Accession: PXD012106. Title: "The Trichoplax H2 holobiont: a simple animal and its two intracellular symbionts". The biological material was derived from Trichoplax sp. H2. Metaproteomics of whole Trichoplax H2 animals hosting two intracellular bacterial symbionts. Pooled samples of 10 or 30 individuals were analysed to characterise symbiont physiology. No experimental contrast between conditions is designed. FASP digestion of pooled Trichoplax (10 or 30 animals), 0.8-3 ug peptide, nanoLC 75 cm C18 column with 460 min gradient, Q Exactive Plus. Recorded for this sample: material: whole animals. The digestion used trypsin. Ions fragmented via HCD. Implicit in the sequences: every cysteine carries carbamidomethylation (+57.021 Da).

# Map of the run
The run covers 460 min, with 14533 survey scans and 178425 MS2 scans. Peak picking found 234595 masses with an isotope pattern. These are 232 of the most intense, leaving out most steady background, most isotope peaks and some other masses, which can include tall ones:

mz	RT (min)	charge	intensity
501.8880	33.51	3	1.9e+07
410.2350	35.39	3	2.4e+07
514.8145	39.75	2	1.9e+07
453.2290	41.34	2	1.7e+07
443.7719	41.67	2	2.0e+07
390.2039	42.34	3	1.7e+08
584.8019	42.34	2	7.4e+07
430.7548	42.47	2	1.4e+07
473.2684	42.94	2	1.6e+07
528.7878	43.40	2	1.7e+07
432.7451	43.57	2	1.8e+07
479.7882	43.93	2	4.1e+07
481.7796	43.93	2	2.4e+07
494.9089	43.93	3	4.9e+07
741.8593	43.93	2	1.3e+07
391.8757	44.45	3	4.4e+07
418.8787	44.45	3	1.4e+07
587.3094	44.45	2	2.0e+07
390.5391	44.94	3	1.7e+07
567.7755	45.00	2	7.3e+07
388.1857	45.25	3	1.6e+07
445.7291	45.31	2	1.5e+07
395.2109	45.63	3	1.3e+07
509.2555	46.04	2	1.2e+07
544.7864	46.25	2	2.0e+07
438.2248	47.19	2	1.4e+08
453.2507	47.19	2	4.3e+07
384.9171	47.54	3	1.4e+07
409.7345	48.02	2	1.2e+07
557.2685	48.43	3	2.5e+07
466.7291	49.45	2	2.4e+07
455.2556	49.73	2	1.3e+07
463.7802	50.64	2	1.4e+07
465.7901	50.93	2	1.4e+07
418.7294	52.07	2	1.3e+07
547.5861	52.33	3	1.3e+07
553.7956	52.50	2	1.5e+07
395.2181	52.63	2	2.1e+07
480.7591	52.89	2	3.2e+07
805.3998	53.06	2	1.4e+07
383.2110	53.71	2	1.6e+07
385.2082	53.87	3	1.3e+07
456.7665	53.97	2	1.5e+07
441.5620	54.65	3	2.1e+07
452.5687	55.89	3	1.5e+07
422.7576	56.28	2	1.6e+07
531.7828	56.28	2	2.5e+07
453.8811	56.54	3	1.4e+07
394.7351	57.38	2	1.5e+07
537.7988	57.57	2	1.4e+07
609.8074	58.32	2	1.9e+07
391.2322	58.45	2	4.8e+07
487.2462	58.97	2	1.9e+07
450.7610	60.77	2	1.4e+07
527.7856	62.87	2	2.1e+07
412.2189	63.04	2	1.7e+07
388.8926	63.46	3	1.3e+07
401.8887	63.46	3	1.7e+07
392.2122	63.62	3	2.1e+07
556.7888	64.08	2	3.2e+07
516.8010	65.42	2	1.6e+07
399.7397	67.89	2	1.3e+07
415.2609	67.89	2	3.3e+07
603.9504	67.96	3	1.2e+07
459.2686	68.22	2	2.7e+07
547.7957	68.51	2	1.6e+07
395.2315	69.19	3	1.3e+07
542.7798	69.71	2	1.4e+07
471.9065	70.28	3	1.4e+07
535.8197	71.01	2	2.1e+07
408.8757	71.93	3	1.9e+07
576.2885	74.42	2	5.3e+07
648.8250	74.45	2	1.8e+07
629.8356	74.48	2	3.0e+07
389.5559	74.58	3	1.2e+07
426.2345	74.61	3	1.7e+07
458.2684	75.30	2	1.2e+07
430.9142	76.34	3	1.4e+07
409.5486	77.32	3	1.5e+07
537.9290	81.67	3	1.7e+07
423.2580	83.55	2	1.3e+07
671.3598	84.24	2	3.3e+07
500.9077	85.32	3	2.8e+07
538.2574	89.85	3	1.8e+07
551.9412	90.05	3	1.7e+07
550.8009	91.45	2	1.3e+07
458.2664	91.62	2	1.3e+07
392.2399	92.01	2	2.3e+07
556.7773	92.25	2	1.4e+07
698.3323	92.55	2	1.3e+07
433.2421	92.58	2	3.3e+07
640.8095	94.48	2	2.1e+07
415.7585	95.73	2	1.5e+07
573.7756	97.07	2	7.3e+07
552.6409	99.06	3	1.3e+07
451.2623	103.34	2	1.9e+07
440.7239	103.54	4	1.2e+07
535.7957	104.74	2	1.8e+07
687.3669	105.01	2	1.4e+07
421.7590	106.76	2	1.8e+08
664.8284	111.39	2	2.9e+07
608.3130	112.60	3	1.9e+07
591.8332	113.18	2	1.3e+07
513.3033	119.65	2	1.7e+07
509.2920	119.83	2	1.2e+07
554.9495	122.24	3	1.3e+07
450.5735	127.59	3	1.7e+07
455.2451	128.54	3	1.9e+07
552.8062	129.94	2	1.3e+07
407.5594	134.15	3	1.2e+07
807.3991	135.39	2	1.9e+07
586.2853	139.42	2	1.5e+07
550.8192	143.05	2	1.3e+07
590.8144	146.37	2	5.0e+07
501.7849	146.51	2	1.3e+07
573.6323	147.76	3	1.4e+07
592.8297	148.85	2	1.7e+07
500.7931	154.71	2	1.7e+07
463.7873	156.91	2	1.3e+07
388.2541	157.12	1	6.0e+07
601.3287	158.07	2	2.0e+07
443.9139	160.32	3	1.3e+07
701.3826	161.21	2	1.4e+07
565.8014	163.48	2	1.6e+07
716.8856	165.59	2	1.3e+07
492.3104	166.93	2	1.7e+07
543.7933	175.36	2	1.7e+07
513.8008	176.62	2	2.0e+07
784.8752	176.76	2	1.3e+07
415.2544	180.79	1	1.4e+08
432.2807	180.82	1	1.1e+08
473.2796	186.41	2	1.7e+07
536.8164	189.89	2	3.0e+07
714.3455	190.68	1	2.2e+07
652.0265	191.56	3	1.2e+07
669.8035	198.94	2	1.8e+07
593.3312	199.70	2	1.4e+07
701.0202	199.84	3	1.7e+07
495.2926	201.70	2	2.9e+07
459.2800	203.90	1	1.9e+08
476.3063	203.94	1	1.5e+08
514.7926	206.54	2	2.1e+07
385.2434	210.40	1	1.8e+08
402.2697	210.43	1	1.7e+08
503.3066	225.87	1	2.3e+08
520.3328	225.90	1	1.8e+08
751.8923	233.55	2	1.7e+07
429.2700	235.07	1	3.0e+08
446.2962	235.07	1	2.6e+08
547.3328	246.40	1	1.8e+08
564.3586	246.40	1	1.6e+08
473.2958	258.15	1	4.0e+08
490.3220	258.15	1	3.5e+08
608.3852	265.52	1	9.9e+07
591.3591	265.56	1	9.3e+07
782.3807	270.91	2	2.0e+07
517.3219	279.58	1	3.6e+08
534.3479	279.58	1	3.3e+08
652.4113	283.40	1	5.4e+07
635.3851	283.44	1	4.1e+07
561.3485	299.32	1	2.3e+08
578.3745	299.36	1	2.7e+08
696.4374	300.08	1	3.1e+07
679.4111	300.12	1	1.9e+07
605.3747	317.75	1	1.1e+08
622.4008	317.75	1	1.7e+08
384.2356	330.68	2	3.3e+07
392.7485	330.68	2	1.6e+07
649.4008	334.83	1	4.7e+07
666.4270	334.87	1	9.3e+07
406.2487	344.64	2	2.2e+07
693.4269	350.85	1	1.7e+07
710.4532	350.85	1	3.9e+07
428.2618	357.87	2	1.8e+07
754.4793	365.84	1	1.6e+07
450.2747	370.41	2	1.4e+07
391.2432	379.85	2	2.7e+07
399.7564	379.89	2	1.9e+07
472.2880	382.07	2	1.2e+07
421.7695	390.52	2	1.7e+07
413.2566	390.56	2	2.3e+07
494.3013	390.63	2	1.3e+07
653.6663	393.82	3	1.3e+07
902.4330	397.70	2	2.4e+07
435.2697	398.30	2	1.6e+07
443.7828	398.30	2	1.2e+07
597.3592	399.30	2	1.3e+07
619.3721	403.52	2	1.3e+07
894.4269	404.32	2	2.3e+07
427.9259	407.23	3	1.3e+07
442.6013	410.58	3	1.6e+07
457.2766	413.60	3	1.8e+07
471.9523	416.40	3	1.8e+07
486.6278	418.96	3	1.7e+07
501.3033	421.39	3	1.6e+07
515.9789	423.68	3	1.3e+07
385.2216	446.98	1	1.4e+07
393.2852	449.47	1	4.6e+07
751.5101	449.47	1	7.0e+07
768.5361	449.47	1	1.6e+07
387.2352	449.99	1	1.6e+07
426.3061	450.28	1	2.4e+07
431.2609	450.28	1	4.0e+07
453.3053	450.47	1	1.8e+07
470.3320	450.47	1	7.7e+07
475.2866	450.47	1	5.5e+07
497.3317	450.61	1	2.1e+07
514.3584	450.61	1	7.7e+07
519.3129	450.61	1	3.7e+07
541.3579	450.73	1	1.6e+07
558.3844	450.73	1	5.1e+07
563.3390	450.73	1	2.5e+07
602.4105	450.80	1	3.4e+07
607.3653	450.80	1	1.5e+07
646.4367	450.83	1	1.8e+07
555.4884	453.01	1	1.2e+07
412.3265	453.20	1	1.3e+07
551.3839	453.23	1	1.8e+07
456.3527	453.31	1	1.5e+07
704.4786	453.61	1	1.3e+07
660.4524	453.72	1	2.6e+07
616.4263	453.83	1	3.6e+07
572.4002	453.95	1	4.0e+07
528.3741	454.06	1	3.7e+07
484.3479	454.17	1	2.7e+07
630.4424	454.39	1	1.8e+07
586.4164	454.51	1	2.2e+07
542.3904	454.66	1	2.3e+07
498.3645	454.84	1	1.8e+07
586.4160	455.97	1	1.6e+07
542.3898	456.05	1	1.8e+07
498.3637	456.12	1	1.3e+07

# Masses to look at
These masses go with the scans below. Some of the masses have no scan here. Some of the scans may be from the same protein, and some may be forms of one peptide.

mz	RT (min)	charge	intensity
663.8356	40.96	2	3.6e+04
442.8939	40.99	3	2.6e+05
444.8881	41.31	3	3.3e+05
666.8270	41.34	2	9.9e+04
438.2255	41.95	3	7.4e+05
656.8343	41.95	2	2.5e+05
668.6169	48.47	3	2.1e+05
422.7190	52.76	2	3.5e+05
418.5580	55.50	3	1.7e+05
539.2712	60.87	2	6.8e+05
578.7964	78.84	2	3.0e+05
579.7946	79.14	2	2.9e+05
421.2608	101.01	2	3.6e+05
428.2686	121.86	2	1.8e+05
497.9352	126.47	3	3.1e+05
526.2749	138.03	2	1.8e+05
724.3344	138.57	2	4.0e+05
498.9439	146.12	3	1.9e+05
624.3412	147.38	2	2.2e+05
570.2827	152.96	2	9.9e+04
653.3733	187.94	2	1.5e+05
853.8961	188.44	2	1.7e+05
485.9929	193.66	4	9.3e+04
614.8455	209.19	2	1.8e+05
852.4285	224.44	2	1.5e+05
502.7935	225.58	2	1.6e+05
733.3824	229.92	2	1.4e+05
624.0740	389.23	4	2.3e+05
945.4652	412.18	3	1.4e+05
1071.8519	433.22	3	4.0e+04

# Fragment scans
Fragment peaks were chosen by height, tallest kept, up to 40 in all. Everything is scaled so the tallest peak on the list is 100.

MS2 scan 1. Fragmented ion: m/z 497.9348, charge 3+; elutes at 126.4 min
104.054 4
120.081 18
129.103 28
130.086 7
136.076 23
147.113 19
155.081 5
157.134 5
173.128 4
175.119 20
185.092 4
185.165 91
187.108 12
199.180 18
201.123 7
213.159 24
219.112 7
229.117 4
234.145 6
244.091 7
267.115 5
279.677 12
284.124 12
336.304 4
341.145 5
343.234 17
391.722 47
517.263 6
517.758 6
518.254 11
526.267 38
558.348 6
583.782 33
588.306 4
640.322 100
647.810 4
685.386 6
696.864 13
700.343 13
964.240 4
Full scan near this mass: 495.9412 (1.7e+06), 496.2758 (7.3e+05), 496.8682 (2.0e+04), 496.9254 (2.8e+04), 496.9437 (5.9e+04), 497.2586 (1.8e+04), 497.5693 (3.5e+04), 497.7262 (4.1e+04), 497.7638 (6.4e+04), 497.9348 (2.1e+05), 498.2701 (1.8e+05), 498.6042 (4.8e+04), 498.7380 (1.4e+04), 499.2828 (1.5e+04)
Putative IDs:
  VIIDQYSDINRR (confidence 0.99)
Source protein: Dystrophin (TRIADDRAFT_30356, B3S724, Trichoplax adhaerens)
Fragment ions: 640.32 (y10^2) | 185.17 (a2) | 526.27 (y8^2) | 583.78 (y9^2) | 213.16 (b2) | 136.08 (immonium Y) | 175.12 (y1) | 696.86 (y11^2) | 279.68 (y4^2) | 201.12 (int ID-28) | 244.09 (int DQ) | 558.35 (y4) | 517.76 (y8-17^2) | 517.26 (y8-18^2) | 229.12 (int ID)

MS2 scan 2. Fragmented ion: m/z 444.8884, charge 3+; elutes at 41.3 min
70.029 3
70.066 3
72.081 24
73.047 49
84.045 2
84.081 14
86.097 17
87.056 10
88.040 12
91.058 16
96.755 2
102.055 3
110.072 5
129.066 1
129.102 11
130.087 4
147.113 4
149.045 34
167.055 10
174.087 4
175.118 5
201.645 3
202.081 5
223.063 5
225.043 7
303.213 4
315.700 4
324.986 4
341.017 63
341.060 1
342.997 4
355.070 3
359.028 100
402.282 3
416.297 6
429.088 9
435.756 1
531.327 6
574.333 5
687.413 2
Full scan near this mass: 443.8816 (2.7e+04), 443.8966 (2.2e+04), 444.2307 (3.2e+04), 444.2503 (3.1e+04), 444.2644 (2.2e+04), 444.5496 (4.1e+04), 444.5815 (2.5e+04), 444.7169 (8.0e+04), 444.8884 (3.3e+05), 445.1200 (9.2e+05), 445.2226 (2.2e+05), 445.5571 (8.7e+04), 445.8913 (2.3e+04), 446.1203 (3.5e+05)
Putative IDs:
  NSNSNEIGDVKR (confidence 0.99)
Source protein: Arsenite-resistance protein 2 homolog (TRIADDRAFT_64154, B3S4B2, Trichoplax adhaerens)
Fragment ions: 72.08 (immonium V) | 86.10 (immonium L/I) | 84.08 (immonium K-17) | 88.04 (immonium D) | 87.06 (a1) | 574.33 (y5) | 175.12 (y1) | 202.08 (b2) | 174.09 (a2) | 303.21 (y2) | 102.06 (immonium E) | 402.28 (y3) | 201.65 (y3^2) | 687.41 (y6) | 84.05 (immonium E-18)

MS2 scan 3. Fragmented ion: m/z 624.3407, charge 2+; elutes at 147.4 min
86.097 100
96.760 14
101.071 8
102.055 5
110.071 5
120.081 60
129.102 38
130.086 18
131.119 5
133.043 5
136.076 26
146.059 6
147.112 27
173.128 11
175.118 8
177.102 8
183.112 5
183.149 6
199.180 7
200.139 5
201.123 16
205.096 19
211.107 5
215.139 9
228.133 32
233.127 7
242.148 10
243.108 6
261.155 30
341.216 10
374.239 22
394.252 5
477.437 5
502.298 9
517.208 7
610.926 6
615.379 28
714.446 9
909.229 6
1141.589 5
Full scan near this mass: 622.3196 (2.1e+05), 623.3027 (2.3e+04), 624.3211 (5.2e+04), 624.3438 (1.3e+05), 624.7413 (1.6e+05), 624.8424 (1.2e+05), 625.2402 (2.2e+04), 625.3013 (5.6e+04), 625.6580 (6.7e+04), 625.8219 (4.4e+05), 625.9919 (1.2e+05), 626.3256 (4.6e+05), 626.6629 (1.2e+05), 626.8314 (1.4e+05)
Putative IDs:
  FGSNQVLQLNK (confidence 0.99)
Source protein: Enoyl reductase (ER) domain-containing protein (TRIADDRAFT_25705, B3RYP2, Trichoplax adhaerens)
Fragment ions: 86.10 (immonium L/I) | 120.08 (immonium F) | 129.10 (y1-18) | 228.13 (int QV) | 261.16 (y2) | 615.38 (y5) | 147.11 (y1) | 374.24 (y3) | 205.10 (b2) | 130.09 (y1-17) | 341.22 (int QVL) | 242.15 (int LQ) | 502.30 (y4) | 714.45 (y6) | 101.07 (immonium Q) | 177.10 (a2) | 517.21 (b5-17) | 243.11 (int NQ) | 200.14 (int QV-28)

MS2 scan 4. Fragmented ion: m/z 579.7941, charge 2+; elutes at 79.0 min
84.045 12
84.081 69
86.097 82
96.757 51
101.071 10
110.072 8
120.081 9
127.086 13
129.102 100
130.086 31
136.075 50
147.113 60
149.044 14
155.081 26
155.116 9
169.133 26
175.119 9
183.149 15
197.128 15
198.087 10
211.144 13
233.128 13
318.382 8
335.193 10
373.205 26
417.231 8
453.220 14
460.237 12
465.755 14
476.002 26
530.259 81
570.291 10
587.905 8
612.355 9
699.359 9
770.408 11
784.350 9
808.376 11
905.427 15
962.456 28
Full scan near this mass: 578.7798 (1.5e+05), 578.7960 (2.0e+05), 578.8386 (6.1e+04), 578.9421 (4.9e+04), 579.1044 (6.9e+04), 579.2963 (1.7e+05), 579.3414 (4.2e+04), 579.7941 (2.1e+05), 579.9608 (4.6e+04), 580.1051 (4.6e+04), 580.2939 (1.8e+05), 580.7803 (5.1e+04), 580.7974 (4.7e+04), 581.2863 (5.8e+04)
Putative IDs:
  VPGPGQYSPEK (confidence 0.99)
Source protein: Outer dense fiber protein 3 (TRIADDRAFT_63778, B3RSS7, Trichoplax adhaerens)
Fragment ions: 129.10 (y1-18) | 530.26 (y10^2) | 84.08 (immonium K-17) | 147.11 (y1) | 136.08 (immonium Y) | 130.09 (y1-17) | 962.46 (y9) | 169.13 (a2) | 373.21 (y3) | 197.13 (b2) | 905.43 (y8) | 453.22 (y8^2) | 84.05 (immonium E-18) | 460.24 (y4) | 808.38 (y7) | 101.07 (immonium Q) | 699.36 (b7)

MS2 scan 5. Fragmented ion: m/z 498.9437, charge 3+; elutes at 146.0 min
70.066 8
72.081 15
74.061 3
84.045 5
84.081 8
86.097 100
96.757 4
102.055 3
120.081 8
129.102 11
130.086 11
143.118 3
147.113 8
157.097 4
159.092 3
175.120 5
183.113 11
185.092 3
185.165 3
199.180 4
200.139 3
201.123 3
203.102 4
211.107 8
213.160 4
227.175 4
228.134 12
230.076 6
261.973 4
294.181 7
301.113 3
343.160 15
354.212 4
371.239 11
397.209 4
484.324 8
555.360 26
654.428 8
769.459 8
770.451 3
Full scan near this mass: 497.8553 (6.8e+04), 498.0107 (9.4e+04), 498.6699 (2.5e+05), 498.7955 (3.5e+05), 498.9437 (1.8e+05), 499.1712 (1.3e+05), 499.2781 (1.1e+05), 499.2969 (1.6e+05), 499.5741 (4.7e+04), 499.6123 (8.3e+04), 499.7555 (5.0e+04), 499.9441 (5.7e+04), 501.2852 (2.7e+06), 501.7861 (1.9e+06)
Putative IDs:
  TTVLLLEAGPSHEK (confidence 0.60)
Source protein: Glucose-methanol-choline oxidoreductase N-terminal domain-containing protein (TRIADDRAFT_53208, B3RNL5, Trichoplax adhaerens), if the peptide is right
Fragment ions: 86.10 (immonium L/I) | 72.08 (immonium V) | 129.10 (y1-18) | 130.09 (y1-17) | 183.11 (int TV-18) | 147.11 (y1) | 84.08 (immonium K-17) | 70.07 (immonium P) | 84.05 (immonium E-18) | 199.18 (int LL-28) | 203.10 (b2) | 213.16 (int VL) | 227.18 (int LL) | 102.06 (immonium E) | 185.17 (int VL-28) | 185.09 (b2-18) | 74.06 (y1^2) | 770.45 (b7) | 201.12 (int TV)
Probable co-eluting peptide: LNDVAIPVR (2+, m/z 498.80): 175.12 (y1) | 228.13 (b2) | 343.16 (b3) | 371.24 (y3) | 484.32 (y4) | 555.36 (y5) | 654.43 (y6) | 769.46 (y7)

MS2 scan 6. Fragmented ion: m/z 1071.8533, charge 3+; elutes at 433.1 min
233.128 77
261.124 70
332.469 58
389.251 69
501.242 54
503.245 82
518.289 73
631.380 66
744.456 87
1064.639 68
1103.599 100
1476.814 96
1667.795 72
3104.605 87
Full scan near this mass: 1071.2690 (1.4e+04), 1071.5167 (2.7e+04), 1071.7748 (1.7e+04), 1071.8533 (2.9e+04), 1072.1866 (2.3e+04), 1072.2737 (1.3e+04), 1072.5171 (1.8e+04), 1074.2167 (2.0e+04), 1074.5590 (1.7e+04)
Putative IDs:
  LNDTDPLDYDCVSDLPYLEMVILETLR with an M+1 precursor (confidence 0.60)
Source protein: Cytochrome P450 (TRIADDRAFT_32665, B3SBE4, Trichoplax adhaerens), if the peptide is right
Fragment ions: 1103.60 (y9) | 1476.81 (y12) | 744.46 (y6) | 503.25 (int PYLE) | 233.13 (int PY-28) | 518.29 (y4) | 261.12 (int PY) | 389.25 (y3) | 631.38 (y5)

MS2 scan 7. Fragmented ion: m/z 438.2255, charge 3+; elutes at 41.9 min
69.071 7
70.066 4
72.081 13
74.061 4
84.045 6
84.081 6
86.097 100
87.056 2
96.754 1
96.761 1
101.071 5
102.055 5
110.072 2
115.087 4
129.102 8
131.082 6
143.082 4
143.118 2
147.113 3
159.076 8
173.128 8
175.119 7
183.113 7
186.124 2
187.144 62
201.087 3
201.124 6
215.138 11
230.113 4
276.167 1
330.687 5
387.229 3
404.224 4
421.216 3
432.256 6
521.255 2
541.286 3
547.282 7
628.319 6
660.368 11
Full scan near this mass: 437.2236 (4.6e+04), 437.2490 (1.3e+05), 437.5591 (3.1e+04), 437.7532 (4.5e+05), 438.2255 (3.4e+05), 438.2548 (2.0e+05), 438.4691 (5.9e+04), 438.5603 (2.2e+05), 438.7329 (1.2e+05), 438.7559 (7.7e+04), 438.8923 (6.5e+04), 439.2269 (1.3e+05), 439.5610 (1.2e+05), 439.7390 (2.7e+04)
Putative IDs:
  ISAAENVSHQTR (confidence 0.99)
Source protein: Dystrophin (TRIADDRAFT_30356, B3S724, Trichoplax adhaerens)
Fragment ions: 86.10 (immonium L/I) | 72.08 (immonium V) | 173.13 (a2) | 159.08 (int SA) | 175.12 (y1) | 183.11 (b2-18) | 628.32 (y5) | 84.05 (immonium E-18) | 131.08 (int SA-28) | 201.12 (b2) | 102.06 (immonium E) | 101.07 (immonium Q) | 115.09 (int AA-28) | 143.08 (int AA) | 230.11 (int QT) | 74.06 (immonium T) | 404.22 (y3) | 201.09 (int AE) | 421.22 (y7^2) | 541.29 (y4) | 110.07 (immonium H) | 521.26 (y9^2) | 87.06 (immonium N) | 276.17 (y2)

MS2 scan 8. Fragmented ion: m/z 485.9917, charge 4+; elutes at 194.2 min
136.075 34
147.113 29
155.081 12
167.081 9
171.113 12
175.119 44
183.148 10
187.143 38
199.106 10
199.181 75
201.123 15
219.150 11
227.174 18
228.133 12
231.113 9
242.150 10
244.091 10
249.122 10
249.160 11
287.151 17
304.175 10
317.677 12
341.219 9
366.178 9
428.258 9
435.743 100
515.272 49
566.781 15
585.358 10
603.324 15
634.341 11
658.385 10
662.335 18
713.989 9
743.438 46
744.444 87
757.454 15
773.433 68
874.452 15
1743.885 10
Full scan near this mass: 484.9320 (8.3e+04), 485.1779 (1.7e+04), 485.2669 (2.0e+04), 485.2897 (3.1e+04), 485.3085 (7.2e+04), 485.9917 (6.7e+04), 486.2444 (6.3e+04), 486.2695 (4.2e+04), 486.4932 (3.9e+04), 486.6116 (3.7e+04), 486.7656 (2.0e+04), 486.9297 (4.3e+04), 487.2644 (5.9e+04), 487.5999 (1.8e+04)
Putative IDs: unassigned

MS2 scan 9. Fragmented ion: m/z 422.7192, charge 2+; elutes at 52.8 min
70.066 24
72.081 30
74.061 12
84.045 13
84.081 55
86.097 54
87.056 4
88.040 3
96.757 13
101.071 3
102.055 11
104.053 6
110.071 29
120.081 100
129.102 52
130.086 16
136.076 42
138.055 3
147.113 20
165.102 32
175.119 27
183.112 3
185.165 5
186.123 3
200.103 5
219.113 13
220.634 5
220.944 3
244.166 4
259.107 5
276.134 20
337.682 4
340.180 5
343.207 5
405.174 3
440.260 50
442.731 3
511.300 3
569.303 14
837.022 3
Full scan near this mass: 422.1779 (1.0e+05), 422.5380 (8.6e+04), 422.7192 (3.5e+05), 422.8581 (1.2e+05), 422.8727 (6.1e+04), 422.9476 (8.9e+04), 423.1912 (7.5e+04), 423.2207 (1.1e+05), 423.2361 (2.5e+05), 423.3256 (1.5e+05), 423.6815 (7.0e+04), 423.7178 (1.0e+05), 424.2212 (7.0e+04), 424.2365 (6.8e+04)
Putative IDs:
  FQEPPAR (confidence 0.90)
Source protein: Arsenite-resistance protein 2 homolog (TRIADDRAFT_64154, B3S4B2, Trichoplax adhaerens)
Fragment ions: 120.08 (immonium F) | 440.26 (y4) | 175.12 (y1) | 70.07 (immonium P) | 276.13 (b2) | 569.30 (y5) | 84.05 (immonium E-18) | 102.06 (immonium E) | 340.18 (y6-18^2) | 343.21 (y3) | 220.63 (y4^2) | 259.11 (b2-17) | 101.07 (immonium Q) | 405.17 (b3)

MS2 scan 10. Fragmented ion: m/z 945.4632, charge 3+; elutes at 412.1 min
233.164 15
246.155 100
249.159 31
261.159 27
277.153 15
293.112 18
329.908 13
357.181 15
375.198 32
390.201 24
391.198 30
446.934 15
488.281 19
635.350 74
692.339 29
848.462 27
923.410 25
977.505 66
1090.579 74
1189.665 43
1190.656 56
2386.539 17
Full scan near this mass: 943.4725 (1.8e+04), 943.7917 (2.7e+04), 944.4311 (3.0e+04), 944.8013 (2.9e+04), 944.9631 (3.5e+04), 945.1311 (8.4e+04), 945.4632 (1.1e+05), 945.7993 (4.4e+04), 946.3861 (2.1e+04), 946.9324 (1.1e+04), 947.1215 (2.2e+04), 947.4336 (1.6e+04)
Putative IDs:
  VTQWDHPQM[Oxidation]TEIYDLLVNNNFIK (confidence 0.60)
Source protein: Dystrophin (TRIADDRAFT_30356, B3S724, Trichoplax adhaerens), if the peptide is right
Fragment ions: 635.35 (y5) | 1189.67 (y10) | 375.20 (y6^2) | 848.46 (y7) | 261.16 (y4^2)

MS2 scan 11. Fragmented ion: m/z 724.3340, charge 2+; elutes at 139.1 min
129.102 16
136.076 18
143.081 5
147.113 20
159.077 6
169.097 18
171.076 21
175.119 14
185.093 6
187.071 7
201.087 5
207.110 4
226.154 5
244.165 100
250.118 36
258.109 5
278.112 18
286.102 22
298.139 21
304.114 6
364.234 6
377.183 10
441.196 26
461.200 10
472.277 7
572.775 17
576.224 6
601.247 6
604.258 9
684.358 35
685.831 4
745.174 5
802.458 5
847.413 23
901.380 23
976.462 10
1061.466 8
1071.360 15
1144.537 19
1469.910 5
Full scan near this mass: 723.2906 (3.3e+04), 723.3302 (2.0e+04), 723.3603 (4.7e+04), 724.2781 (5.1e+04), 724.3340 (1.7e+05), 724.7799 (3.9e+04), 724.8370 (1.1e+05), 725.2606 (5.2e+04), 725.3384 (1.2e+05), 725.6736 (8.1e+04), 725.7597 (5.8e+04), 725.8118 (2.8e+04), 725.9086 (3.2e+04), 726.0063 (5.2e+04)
Putative IDs:
  STDPAEYPDIDPK (confidence 0.99)
Source protein: Glucose-methanol-choline oxidoreductase N-terminal domain-containing protein (TRIADDRAFT_53208, B3RNL5, Trichoplax adhaerens)
Fragment ions: 244.17 (y2) | 684.36 (y6) | 441.20 (int PDID) | 847.41 (y7) | 286.10 (b3-18) | 298.14 (int PAE) | 171.08 (b2-18) | 147.11 (y1) | 1144.54 (y10) | 169.10 (int PA) | 136.08 (immonium Y) | 572.78 (y10^2) | 129.10 (y1-18) | 461.20 (int PAEY) | 976.46 (y8) | 472.28 (y4) | 601.25 (b6) | 304.11 (b3) | 226.15 (y2-18) | 201.09 (int AE)

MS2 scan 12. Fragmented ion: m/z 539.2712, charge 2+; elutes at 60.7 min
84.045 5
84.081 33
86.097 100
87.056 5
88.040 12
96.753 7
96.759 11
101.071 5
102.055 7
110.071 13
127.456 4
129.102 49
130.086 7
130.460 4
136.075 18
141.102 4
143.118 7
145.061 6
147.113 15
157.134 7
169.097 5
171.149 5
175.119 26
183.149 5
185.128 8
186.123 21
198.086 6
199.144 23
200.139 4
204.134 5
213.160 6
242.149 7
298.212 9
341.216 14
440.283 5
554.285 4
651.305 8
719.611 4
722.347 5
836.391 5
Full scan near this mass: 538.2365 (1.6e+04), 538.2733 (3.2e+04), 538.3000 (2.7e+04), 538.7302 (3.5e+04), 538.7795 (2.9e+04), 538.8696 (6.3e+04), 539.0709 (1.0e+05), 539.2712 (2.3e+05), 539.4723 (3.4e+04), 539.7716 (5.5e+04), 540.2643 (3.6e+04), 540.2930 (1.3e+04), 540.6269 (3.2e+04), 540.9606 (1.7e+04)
Putative IDs:
  AGLNATNTMGK (confidence 0.95)
Source protein: Enoyl reductase (ER) domain-containing protein (TRIADDRAFT_25705, B3RYP2, Trichoplax adhaerens)
Fragment ions: 86.10 (immonium L/I) | 129.10 (y1-18) | 84.08 (immonium K-17) | 186.12 (y2-18) | 147.11 (y1) | 651.31 (y6) | 242.15 (b3) | 130.09 (y1-17) | 87.06 (immonium N) | 101.07 (a2) | 836.39 (y8) | 204.13 (y2) | 722.35 (y7)

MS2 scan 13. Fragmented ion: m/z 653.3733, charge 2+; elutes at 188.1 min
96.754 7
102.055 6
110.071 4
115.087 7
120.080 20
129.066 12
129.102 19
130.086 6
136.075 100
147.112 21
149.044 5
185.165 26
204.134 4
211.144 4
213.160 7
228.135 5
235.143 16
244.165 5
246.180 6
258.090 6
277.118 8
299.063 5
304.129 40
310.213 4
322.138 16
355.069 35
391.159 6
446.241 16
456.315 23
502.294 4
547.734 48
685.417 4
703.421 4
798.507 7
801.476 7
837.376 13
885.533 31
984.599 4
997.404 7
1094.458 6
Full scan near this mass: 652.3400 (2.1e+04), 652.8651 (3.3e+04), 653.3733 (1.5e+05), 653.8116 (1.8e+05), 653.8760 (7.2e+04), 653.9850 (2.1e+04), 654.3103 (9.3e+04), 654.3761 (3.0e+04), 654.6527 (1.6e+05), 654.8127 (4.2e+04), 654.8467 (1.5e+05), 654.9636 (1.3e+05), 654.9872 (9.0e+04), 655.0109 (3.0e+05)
Putative IDs:
  GTYVSIQTPIVK (confidence 0.99)
Source protein: Enoyl reductase (ER) domain-containing protein (TRIADDRAFT_25705, B3RYP2, Trichoplax adhaerens)
Fragment ions: 136.08 (immonium Y) | 304.13 (b3-18) | 885.53 (y8) | 456.32 (y4) | 147.11 (y1) | 129.10 (y1-18) | 322.14 (b3) | 798.51 (y7) | 130.09 (y1-17) | 246.18 (y2) | 984.60 (y9) | 685.42 (y6) | 211.14 (int PI)
Probable co-eluting peptide: VLPCFDEPAMK (2+, m/z 653.81): 213.16 (b2) | 310.21 (b3) | 446.24 (y4) | 837.38 (y7) | 997.40 (y8) | 1094.46 (y9)

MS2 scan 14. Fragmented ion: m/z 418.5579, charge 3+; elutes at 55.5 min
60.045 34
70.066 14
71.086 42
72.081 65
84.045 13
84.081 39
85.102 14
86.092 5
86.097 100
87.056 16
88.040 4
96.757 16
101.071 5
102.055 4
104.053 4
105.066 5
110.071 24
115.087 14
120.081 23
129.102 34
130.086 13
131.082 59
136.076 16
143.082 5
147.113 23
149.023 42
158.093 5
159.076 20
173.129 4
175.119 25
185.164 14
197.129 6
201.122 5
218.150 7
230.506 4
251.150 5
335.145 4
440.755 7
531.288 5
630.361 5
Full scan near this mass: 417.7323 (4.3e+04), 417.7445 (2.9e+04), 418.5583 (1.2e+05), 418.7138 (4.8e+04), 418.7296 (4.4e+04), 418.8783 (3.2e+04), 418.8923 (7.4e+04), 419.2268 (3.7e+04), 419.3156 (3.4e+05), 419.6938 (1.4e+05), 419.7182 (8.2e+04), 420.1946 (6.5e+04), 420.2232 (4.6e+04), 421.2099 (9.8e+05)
Putative IDs:
  SASQHLVQVER (confidence 0.99)
Source protein: Cytochrome P450 (TRIADDRAFT_32665, B3SBE4, Trichoplax adhaerens)
Fragment ions: 86.10 (immonium L/I) | 72.08 (immonium V) | 131.08 (a2) | 60.05 (a1) | 175.12 (y1) | 110.07 (immonium H) | 159.08 (b2) | 84.05 (immonium E-18) | 440.76 (y7^2) | 531.29 (y4) | 101.07 (immonium Q) | 158.09 (y1-17) | 630.36 (y5) | 251.15 (int HL) | 102.06 (immonium E)

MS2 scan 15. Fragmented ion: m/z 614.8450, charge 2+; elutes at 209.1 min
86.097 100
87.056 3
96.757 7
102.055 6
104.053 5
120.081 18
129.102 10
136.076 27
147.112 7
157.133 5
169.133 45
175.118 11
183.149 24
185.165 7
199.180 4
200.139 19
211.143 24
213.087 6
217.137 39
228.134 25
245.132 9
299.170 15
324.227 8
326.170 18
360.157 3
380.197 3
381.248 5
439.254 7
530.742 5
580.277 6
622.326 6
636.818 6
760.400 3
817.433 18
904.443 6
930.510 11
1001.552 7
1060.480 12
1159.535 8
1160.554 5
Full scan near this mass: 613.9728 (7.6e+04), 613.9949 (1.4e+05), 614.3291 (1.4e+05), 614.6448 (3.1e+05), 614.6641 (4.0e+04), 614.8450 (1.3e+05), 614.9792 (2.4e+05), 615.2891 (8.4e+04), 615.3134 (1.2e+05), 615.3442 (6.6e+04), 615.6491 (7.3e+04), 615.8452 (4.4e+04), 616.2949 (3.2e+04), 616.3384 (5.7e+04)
Putative IDs:
  NLAIGVNCLVR (confidence 0.99)
Source protein: Glucose-methanol-choline oxidoreductase N-terminal domain-containing protein (TRIADDRAFT_53208, B3RNL5, Trichoplax adhaerens)
Fragment ions: 86.10 (immonium L/I) | 228.13 (b2) | 200.14 (a2) | 817.43 (y7) | 299.17 (b3) | 175.12 (y1) | 930.51 (y8) | 1001.55 (y9) | 87.06 (a1)

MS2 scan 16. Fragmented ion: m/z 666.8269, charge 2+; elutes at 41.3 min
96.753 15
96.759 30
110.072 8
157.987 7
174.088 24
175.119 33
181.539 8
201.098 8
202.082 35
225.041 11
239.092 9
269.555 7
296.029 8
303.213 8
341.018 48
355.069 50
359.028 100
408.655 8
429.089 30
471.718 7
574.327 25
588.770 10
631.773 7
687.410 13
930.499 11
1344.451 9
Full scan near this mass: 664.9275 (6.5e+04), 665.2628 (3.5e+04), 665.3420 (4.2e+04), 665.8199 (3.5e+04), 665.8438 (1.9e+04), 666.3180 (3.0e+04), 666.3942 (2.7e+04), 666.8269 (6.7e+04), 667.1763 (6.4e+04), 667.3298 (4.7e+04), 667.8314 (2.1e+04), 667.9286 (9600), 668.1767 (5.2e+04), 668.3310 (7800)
The same neutral mass as scan 2, at another charge and at about the same time. Shared peaks include that scan's b2, y1, y2, y5 and y6.
Putative IDs:
  NSNSNEIGDVKR (confidence 0.99)
Source protein: Arsenite-resistance protein 2 homolog (TRIADDRAFT_64154, B3S4B2, Trichoplax adhaerens)
Fragment ions: 202.08 (b2) | 175.12 (y1) | 574.33 (y5) | 174.09 (a2) | 687.41 (y6) | 930.50 (y8) | 303.21 (y2)

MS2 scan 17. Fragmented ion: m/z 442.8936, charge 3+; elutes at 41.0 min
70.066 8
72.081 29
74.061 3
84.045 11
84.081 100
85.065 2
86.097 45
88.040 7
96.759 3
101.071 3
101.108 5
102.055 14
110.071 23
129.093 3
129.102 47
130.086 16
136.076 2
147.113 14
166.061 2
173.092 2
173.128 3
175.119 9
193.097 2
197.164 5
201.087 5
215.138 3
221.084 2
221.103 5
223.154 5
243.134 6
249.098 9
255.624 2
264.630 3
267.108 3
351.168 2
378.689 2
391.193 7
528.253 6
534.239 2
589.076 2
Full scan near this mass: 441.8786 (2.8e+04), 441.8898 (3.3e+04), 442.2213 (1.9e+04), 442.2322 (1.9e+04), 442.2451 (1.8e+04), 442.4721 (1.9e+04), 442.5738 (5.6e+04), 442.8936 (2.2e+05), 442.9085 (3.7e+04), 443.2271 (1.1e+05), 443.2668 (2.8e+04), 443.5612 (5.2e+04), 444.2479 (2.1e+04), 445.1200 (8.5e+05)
Putative IDs:
  KLEAEVEHSER (confidence 0.90)
Source protein: FH2 domain-containing protein (TRIADDRAFT_60005, B3S718, Trichoplax adhaerens)
Fragment ions: 84.08 (immonium K-17) | 86.10 (immonium L/I) | 72.08 (immonium V) | 110.07 (immonium H) | 102.06 (immonium E) | 84.05 (immonium E-18) | 175.12 (y1) | 391.19 (y3) | 528.25 (y4) | 101.11 (a1) | 264.63 (y4^2) | 378.69 (y6^2) | 255.62 (y4-18^2) | 534.24 (y9-18^2)

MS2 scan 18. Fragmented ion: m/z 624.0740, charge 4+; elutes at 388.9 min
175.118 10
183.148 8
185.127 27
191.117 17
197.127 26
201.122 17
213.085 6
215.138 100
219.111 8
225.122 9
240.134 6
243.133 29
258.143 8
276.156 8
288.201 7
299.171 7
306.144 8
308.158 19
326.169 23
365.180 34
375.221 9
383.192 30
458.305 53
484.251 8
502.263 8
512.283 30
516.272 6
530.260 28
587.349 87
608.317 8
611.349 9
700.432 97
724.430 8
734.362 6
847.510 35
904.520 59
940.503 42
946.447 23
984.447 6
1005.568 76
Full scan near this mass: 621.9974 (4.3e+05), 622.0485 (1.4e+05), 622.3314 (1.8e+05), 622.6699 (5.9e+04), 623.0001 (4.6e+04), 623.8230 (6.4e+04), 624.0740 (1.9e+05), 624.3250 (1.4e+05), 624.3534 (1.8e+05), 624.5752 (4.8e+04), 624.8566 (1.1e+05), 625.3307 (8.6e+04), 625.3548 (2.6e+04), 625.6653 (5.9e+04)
Putative IDs:
  IAEEKYPDIFAFQSELVHVEK with an M+1 precursor (confidence 0.99)
Source protein: FH2 domain-containing protein (TRIADDRAFT_60005, B3S718, Trichoplax adhaerens)
Fragment ions: 940.50 (y8) | 512.28 (y4) | 530.26 (b9^2) | 185.13 (b2) | 946.45 (b8) | 375.22 (y3) | 611.35 (y5) | 608.32 (y10^2) | 276.16 (y2) | 258.14 (y2-18) | 724.43 (y6) | 734.36 (b6) | 516.27 (y13^3)

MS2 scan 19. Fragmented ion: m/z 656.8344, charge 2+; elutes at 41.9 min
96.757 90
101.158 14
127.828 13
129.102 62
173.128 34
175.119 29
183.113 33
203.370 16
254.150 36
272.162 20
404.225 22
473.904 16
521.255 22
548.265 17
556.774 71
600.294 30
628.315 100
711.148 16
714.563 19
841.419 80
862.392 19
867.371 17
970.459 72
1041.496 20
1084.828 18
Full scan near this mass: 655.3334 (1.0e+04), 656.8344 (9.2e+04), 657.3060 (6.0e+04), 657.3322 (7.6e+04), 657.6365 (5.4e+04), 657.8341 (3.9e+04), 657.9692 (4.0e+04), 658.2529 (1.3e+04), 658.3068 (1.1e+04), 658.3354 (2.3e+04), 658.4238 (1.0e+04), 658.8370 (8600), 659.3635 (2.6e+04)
The same neutral mass as scan 7, in a different charge state and at about the same time. Recurring here: scan 7's y1, y3, y5 and y9^2.
Putative IDs:
  ISAAENVSHQTR (confidence 0.99)
Source protein: Dystrophin (TRIADDRAFT_30356, B3S724, Trichoplax adhaerens)
Fragment ions: 628.32 (y5) | 841.42 (y7) | 970.46 (y8) | 556.77 (y10^2) | 254.15 (b3-18) | 173.13 (a2) | 183.11 (b2-18) | 600.29 (y11^2) | 175.12 (y1) | 521.26 (y9^2) | 404.23 (y3) | 272.16 (b3) | 1041.50 (y9) | 548.27 (y10-17^2)

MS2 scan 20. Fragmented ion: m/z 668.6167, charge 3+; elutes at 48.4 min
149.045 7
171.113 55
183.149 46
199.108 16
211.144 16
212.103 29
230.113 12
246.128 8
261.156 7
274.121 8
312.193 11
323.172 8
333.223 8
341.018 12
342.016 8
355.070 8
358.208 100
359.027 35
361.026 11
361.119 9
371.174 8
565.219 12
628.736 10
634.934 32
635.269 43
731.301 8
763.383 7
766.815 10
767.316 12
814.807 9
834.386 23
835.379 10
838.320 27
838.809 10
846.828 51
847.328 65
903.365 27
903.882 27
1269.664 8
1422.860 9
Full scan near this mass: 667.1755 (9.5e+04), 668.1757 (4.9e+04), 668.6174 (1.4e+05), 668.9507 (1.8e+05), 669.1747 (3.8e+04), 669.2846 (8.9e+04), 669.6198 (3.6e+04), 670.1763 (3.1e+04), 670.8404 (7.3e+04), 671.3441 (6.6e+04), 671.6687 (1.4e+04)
Putative IDs: unidentified

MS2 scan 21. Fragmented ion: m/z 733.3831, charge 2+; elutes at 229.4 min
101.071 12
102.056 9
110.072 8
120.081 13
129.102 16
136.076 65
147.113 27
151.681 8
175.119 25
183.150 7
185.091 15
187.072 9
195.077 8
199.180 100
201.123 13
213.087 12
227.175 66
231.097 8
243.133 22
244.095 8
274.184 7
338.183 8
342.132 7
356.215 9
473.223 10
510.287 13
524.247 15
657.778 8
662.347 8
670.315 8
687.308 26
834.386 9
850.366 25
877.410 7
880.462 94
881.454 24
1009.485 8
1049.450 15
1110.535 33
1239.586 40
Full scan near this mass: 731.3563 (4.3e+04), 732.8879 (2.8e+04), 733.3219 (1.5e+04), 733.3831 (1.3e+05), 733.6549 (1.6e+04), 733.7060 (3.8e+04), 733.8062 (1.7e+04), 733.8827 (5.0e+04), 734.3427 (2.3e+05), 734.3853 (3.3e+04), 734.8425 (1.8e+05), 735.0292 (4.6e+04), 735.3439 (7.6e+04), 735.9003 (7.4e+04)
Putative IDs:
  LLETEPLCSYIK (confidence 0.99)
Source protein: Glucose-methanol-choline oxidoreductase N-terminal domain-containing protein (TRIADDRAFT_53208, B3RNL5, Trichoplax adhaerens)
Fragment ions: 199.18 (a2) | 880.46 (y7) | 227.18 (b2) | 136.08 (immonium Y) | 1239.59 (y10) | 1110.54 (y9) | 147.11 (y1) | 243.13 (int LE) | 129.10 (y1-18) | 510.29 (y4) | 213.09 (int ET-18) | 473.22 (int LETE) | 356.22 (b3) | 1009.49 (y8) | 670.32 (y5) | 231.10 (int ET)

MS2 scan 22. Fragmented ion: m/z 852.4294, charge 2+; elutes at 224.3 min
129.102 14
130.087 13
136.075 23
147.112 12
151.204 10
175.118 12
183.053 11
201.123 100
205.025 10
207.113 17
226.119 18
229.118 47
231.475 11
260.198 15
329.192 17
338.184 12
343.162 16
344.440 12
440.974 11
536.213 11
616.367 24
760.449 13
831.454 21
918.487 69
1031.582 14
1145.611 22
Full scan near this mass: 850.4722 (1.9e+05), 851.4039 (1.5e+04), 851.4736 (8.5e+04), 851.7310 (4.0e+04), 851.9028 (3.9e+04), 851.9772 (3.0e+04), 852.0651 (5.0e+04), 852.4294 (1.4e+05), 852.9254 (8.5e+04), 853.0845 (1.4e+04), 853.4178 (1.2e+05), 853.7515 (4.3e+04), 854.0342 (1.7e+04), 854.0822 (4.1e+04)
Putative IDs:
  DINSENLSSQLQDLK (confidence 0.99)
Source protein: Dystrophin (TRIADDRAFT_30356, B3S724, Trichoplax adhaerens)
Fragment ions: 201.12 (a2) | 918.49 (y8) | 229.12 (b2) | 616.37 (y5) | 1145.61 (y10) | 831.45 (y7) | 343.16 (b3) | 260.20 (y2) | 129.10 (y1-18) | 1031.58 (y9) | 130.09 (y1-17) | 147.11 (y1)

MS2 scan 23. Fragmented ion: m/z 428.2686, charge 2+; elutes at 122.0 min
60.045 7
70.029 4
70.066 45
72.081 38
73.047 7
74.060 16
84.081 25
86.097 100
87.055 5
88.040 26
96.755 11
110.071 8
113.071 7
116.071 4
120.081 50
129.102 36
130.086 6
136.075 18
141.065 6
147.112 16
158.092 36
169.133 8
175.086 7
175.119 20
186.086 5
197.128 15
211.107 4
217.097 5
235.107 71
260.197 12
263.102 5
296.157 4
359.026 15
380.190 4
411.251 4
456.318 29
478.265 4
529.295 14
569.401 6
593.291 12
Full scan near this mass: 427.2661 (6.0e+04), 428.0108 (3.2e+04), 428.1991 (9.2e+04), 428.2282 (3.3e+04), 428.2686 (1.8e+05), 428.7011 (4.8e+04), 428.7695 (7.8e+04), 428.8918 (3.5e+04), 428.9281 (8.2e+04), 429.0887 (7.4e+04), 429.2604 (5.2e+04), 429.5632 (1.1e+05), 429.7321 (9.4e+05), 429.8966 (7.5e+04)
Putative IDs:
  NATIPVIK (confidence 0.75)
Source protein: Enoyl reductase (ER) domain-containing protein (TRIADDRAFT_25705, B3RYP2, Trichoplax adhaerens), if the peptide is right
Fragment ions: 86.10 (immonium L/I) | 70.07 (immonium P) | 72.08 (immonium V) | 158.09 (a2) | 129.10 (y1-18) | 456.32 (y4) | 84.08 (immonium K-17) | 147.11 (y1) | 74.06 (immonium T) | 197.13 (int PV) | 260.20 (y2) | 169.13 (int PV-28) | 130.09 (y1-17) | 569.40 (y5) | 87.06 (a1) | 186.09 (b2)

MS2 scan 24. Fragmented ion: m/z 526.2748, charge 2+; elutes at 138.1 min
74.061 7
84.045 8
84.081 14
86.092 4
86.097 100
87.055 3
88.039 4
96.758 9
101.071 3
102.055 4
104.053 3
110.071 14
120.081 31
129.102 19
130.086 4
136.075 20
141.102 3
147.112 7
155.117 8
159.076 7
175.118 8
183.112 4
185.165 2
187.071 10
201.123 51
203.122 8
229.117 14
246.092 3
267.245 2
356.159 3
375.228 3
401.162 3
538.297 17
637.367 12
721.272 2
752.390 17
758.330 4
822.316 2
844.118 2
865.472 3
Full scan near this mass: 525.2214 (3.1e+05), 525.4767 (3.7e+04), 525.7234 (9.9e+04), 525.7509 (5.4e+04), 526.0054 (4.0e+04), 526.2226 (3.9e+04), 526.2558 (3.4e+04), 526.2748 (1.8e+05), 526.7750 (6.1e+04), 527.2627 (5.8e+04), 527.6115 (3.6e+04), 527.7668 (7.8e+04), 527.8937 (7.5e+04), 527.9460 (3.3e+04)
Putative IDs:
  ADIDVYTVR (confidence 0.95)
  DALDSYVIR (confidence 0.05)
Source protein: 26S proteasome non-ATPase regulatory subunit 9 (TRIADDRAFT_24455, B3RTW1, Trichoplax adhaerens)
Fragment ions (first sequence): 86.10 (immonium L/I) | 201.12 (int TV) | 136.08 (immonium Y) | 752.39 (y6) | 538.30 (y4) | 229.12 (int DI) | 637.37 (y5) | 187.07 (b2) | 175.12 (y1) | 74.06 (immonium T) | 159.08 (a2) | 88.04 (immonium D) | 183.11 (int TV-18) | 865.47 (y7) | 375.23 (y3)

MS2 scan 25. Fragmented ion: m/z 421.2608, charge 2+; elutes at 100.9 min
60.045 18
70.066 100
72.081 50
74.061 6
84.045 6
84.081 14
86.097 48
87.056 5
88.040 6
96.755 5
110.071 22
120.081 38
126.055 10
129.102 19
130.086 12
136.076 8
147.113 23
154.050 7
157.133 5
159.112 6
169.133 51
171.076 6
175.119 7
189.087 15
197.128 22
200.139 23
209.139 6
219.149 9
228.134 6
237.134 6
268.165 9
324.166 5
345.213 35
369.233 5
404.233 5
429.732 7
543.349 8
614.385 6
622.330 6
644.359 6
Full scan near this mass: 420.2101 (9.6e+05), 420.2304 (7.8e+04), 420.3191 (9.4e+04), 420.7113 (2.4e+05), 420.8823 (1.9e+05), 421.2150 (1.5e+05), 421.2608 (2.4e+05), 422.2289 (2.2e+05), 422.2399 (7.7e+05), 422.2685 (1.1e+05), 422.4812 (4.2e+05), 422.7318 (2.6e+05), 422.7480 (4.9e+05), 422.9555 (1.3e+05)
Putative IDs:
  NLAPVISK (confidence 0.40)
Source protein: Arsenite-resistance protein 2 homolog (TRIADDRAFT_64154, B3S4B2, Trichoplax adhaerens), if the peptide is right
Fragment ions: 70.07 (immonium P) | 169.13 (int PV-28) | 72.08 (immonium V) | 86.10 (immonium L/I) | 147.11 (y1) | 200.14 (a2) | 197.13 (int PV) | 129.10 (y1-18) | 60.05 (immonium S) | 84.08 (immonium K-17) | 130.09 (y1-17) | 268.17 (int APV) | 543.35 (y5) | 228.13 (b2) | 614.39 (y6) | 87.06 (a1)

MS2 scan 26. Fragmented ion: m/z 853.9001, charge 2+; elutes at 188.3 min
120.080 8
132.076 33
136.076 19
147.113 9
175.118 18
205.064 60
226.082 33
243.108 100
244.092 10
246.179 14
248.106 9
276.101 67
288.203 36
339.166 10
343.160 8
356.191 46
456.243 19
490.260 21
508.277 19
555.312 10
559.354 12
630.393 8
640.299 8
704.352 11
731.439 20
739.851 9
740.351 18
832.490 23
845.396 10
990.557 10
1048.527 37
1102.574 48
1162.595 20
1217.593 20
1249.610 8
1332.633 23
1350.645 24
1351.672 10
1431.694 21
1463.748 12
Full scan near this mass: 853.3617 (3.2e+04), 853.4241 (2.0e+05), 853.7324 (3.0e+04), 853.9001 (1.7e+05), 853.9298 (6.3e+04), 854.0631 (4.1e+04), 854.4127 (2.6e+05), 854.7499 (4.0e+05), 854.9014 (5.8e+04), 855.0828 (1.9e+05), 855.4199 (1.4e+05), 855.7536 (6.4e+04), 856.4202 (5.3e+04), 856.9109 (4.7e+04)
Putative IDs:
  M[Oxidation]GAVDDPTTVVDSDLR (confidence 0.99)
Source protein: Glucose-methanol-choline oxidoreductase N-terminal domain-containing protein (TRIADDRAFT_53208, B3RNL5, Trichoplax adhaerens)
Fragment ions: 276.10 (b3) | 205.06 (b2) | 1102.57 (y10) | 288.20 (y2) | 1332.63 (y12) | 490.26 (y4) | 1431.69 (y13) | 1217.59 (y11) | 175.12 (y1) | 704.35 (y6) | 248.11 (a3) | 343.16 (int GAVD)

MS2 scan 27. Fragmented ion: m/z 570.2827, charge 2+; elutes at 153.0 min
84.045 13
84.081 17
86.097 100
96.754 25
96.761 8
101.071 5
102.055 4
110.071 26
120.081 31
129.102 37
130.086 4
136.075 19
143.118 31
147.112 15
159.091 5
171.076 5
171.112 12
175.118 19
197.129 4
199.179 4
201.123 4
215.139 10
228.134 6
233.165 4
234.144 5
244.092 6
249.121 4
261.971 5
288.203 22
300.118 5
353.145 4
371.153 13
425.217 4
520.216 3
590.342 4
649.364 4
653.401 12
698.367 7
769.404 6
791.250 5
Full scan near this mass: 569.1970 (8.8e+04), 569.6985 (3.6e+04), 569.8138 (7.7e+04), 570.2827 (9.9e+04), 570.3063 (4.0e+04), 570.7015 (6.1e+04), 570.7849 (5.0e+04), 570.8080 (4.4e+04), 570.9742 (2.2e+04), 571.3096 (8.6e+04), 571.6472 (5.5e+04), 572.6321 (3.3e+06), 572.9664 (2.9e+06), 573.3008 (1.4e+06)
Putative IDs:
  [Gln->pyro-Glu]-QSTAASYLTSK (confidence 0.99)
Source protein: Glucose-methanol-choline oxidoreductase N-terminal domain-containing protein (TRIADDRAFT_53208, B3RNL5, Trichoplax adhaerens)
Fragment ions: 86.10 (immonium L/I) | 129.10 (y1-18) | 136.08 (immonium Y) | 84.08 (immonium K-17) | 147.11 (y1) | 371.15 (b4) | 84.05 (a1) | 698.37 (y6) | 769.40 (y7) | 101.07 (immonium Q) | 234.14 (y2) | 171.08 (a2) | 300.12 (b3) | 130.09 (y1-17) | 353.15 (b4-18)

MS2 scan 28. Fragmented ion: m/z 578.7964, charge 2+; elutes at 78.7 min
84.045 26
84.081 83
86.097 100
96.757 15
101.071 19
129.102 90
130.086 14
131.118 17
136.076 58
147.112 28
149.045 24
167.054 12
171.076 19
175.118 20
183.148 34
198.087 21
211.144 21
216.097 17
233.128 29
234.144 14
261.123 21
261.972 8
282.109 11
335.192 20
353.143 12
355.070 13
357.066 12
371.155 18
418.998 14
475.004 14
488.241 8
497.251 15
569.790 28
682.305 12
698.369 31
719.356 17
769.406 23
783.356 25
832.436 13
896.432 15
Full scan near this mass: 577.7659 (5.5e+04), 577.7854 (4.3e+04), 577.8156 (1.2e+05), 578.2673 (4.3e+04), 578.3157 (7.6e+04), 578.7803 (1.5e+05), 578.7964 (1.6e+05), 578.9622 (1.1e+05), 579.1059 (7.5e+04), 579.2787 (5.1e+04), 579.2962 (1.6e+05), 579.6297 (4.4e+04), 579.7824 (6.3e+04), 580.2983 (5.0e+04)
Relative to scan 27, the neutral mass is about 17.03 Da heavier. Shared peaks include that scan's y1, y2, y6 and y7.
Putative IDs:
  QSTAASYLTSK (confidence 0.99)
Source protein: Glucose-methanol-choline oxidoreductase N-terminal domain-containing protein (TRIADDRAFT_53208, B3RNL5, Trichoplax adhaerens)
Fragment ions: 86.10 (immonium L/I) | 129.10 (y1-18) | 84.08 (immonium K-17) | 136.08 (immonium Y) | 698.37 (y6) | 147.11 (y1) | 569.79 (p-18^2) | 84.05 (immonium Q-17) | 769.41 (y7) | 198.09 (b2-18) | 335.19 (y3) | 101.07 (a1) | 371.16 (b4-17) | 216.10 (b2) | 234.14 (y2) | 130.09 (y1-17)

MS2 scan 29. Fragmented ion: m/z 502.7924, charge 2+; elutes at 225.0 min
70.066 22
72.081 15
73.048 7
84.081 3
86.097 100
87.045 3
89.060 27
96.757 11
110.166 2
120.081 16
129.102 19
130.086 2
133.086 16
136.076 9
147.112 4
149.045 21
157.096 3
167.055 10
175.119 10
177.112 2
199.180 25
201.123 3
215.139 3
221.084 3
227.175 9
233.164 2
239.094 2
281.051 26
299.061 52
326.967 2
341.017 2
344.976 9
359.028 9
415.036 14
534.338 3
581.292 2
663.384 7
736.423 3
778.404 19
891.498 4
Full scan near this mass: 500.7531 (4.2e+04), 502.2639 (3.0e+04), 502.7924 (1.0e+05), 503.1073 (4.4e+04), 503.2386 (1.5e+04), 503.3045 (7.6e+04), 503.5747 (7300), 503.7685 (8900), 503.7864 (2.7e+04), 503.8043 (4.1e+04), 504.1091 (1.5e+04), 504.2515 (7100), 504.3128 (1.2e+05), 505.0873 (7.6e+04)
Putative IDs:
  ILDEFVIR (confidence 0.99)
Source protein: Arsenite-resistance protein 2 homolog (TRIADDRAFT_64154, B3S4B2, Trichoplax adhaerens)
Fragment ions: 86.10 (immonium L/I) | 199.18 (a2) | 778.40 (y6) | 120.08 (immonium F) | 72.08 (immonium V) | 175.12 (y1) | 227.18 (b2) | 663.38 (y5) | 891.50 (y7) | 534.34 (y4)

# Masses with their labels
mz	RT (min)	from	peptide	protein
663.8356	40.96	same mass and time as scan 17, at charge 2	KLEAEVEHSER	FH2 domain-containing protein (B3S718)
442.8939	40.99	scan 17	KLEAEVEHSER	FH2 domain-containing protein (B3S718)
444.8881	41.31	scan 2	NSNSNEIGDVKR	Arsenite-resistance protein 2 homolog (B3S4B2)
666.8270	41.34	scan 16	NSNSNEIGDVKR	Arsenite-resistance protein 2 homolog (B3S4B2)
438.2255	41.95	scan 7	ISAAENVSHQTR	Dystrophin (B3S724)
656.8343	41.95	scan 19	ISAAENVSHQTR	Dystrophin (B3S724)
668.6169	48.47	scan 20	unassigned	-
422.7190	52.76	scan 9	FQEPPAR	Arsenite-resistance protein 2 homolog (B3S4B2)
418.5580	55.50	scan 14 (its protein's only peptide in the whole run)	SASQHLVQVER	Cytochrome P450 (B3SBE4) (rests on one peptide)
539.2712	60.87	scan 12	AGLNATNTMGK	Enoyl reductase (ER) domain-containing protein (B3RYP2)
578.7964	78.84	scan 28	QSTAASYLTSK	Glucose-methanol-choline oxidoreductase N-terminal domain-containing protein (B3RNL5)
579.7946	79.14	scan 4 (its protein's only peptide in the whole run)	VPGPGQYSPEK	Outer dense fiber protein 3 (B3RSS7) (rests on one peptide)
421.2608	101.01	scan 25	NLAPVISK (only a guess)	Arsenite-resistance protein 2 homolog (B3S4B2), if the peptide is right
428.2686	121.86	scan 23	NATIPVIK (uncertain)	Enoyl reductase (ER) domain-containing protein (B3RYP2), if the peptide is right
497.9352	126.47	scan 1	VIIDQYSDINRR	Dystrophin (B3S724)
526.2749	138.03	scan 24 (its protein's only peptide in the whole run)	ADIDVYTVR	26S proteasome non-ATPase regulatory subunit 9 (B3RTW1) (rests on one peptide)
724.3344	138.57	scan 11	STDPAEYPDIDPK	Glucose-methanol-choline oxidoreductase N-terminal domain-containing protein (B3RNL5)
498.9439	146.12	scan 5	TTVLLLEAGPSHEK (uncertain)	Glucose-methanol-choline oxidoreductase N-terminal domain-containing protein (B3RNL5), if the peptide is right
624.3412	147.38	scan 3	FGSNQVLQLNK	Enoyl reductase (ER) domain-containing protein (B3RYP2)
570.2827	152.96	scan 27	[Gln->pyro-Glu]-QSTAASYLTSK	Glucose-methanol-choline oxidoreductase N-terminal domain-containing protein (B3RNL5)
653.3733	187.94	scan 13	GTYVSIQTPIVK	Enoyl reductase (ER) domain-containing protein (B3RYP2)
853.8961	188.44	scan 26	M[Oxidation]GAVDDPTTVVDSDLR	Glucose-methanol-choline oxidoreductase N-terminal domain-containing protein (B3RNL5)
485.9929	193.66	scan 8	unassigned	-
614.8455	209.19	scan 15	NLAIGVNCLVR	Glucose-methanol-choline oxidoreductase N-terminal domain-containing protein (B3RNL5)
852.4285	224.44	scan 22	DINSENLSSQLQDLK	Dystrophin (B3S724)
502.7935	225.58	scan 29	ILDEFVIR	Arsenite-resistance protein 2 homolog (B3S4B2)
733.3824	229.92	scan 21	LLETEPLCSYIK	Glucose-methanol-choline oxidoreductase N-terminal domain-containing protein (B3RNL5)
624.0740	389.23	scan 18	IAEEKYPDIFAFQSELVHVEK with an M+1 precursor	FH2 domain-containing protein (B3S718)
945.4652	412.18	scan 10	VTQWDHPQM[Oxidation]TEIYDLLVNNNFIK (uncertain)	Dystrophin (B3S724), if the peptide is right
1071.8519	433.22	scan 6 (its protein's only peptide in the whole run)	LNDTDPLDYDCVSDLPYLEMVILETLR with an M+1 precursor (uncertain)	Cytochrome P450 (B3SBE4), if the peptide is right (rests on one peptide)

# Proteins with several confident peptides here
- Scans 1, 7, 19 and 22: 3 peptides of Dystrophin (TRIADDRAFT_30356, B3S724, Trichoplax adhaerens). These scans cover residues 303-317, 350-361 and 640-651 of its 835 residues. Scan 10 may belong here too.
- Scans 2, 9, 16 and 29: 3 peptides of Arsenite-resistance protein 2 homolog (TRIADDRAFT_64154, B3S4B2, Trichoplax adhaerens). These scans cover residues 249-256, 348-359 and 600-606 of its 735 residues. Scan 25 may belong here too.
- Scans 3, 12 and 13: 3 peptides of Enoyl reductase (ER) domain-containing protein (TRIADDRAFT_25705, B3RYP2, Trichoplax adhaerens). These scans cover residues 9-19, 148-158 and 245-256 of its 349 residues. Scan 23 may belong here too.
- Scans 11, 15, 21, 26, 27 and 28: 5 peptides of Glucose-methanol-choline oxidoreductase N-terminal domain-containing protein (TRIADDRAFT_53208, B3RNL5, Trichoplax adhaerens). These scans cover residues 195-205, 211-221, 419-431, 452-463 and 502-517 of its 556 residues. Scan 5 may belong here too.
- Scans 17 and 18: 2 peptides of FH2 domain-containing protein (TRIADDRAFT_60005, B3S718, Trichoplax adhaerens). These scans cover residues 737-757 and 779-789 of its 804 residues.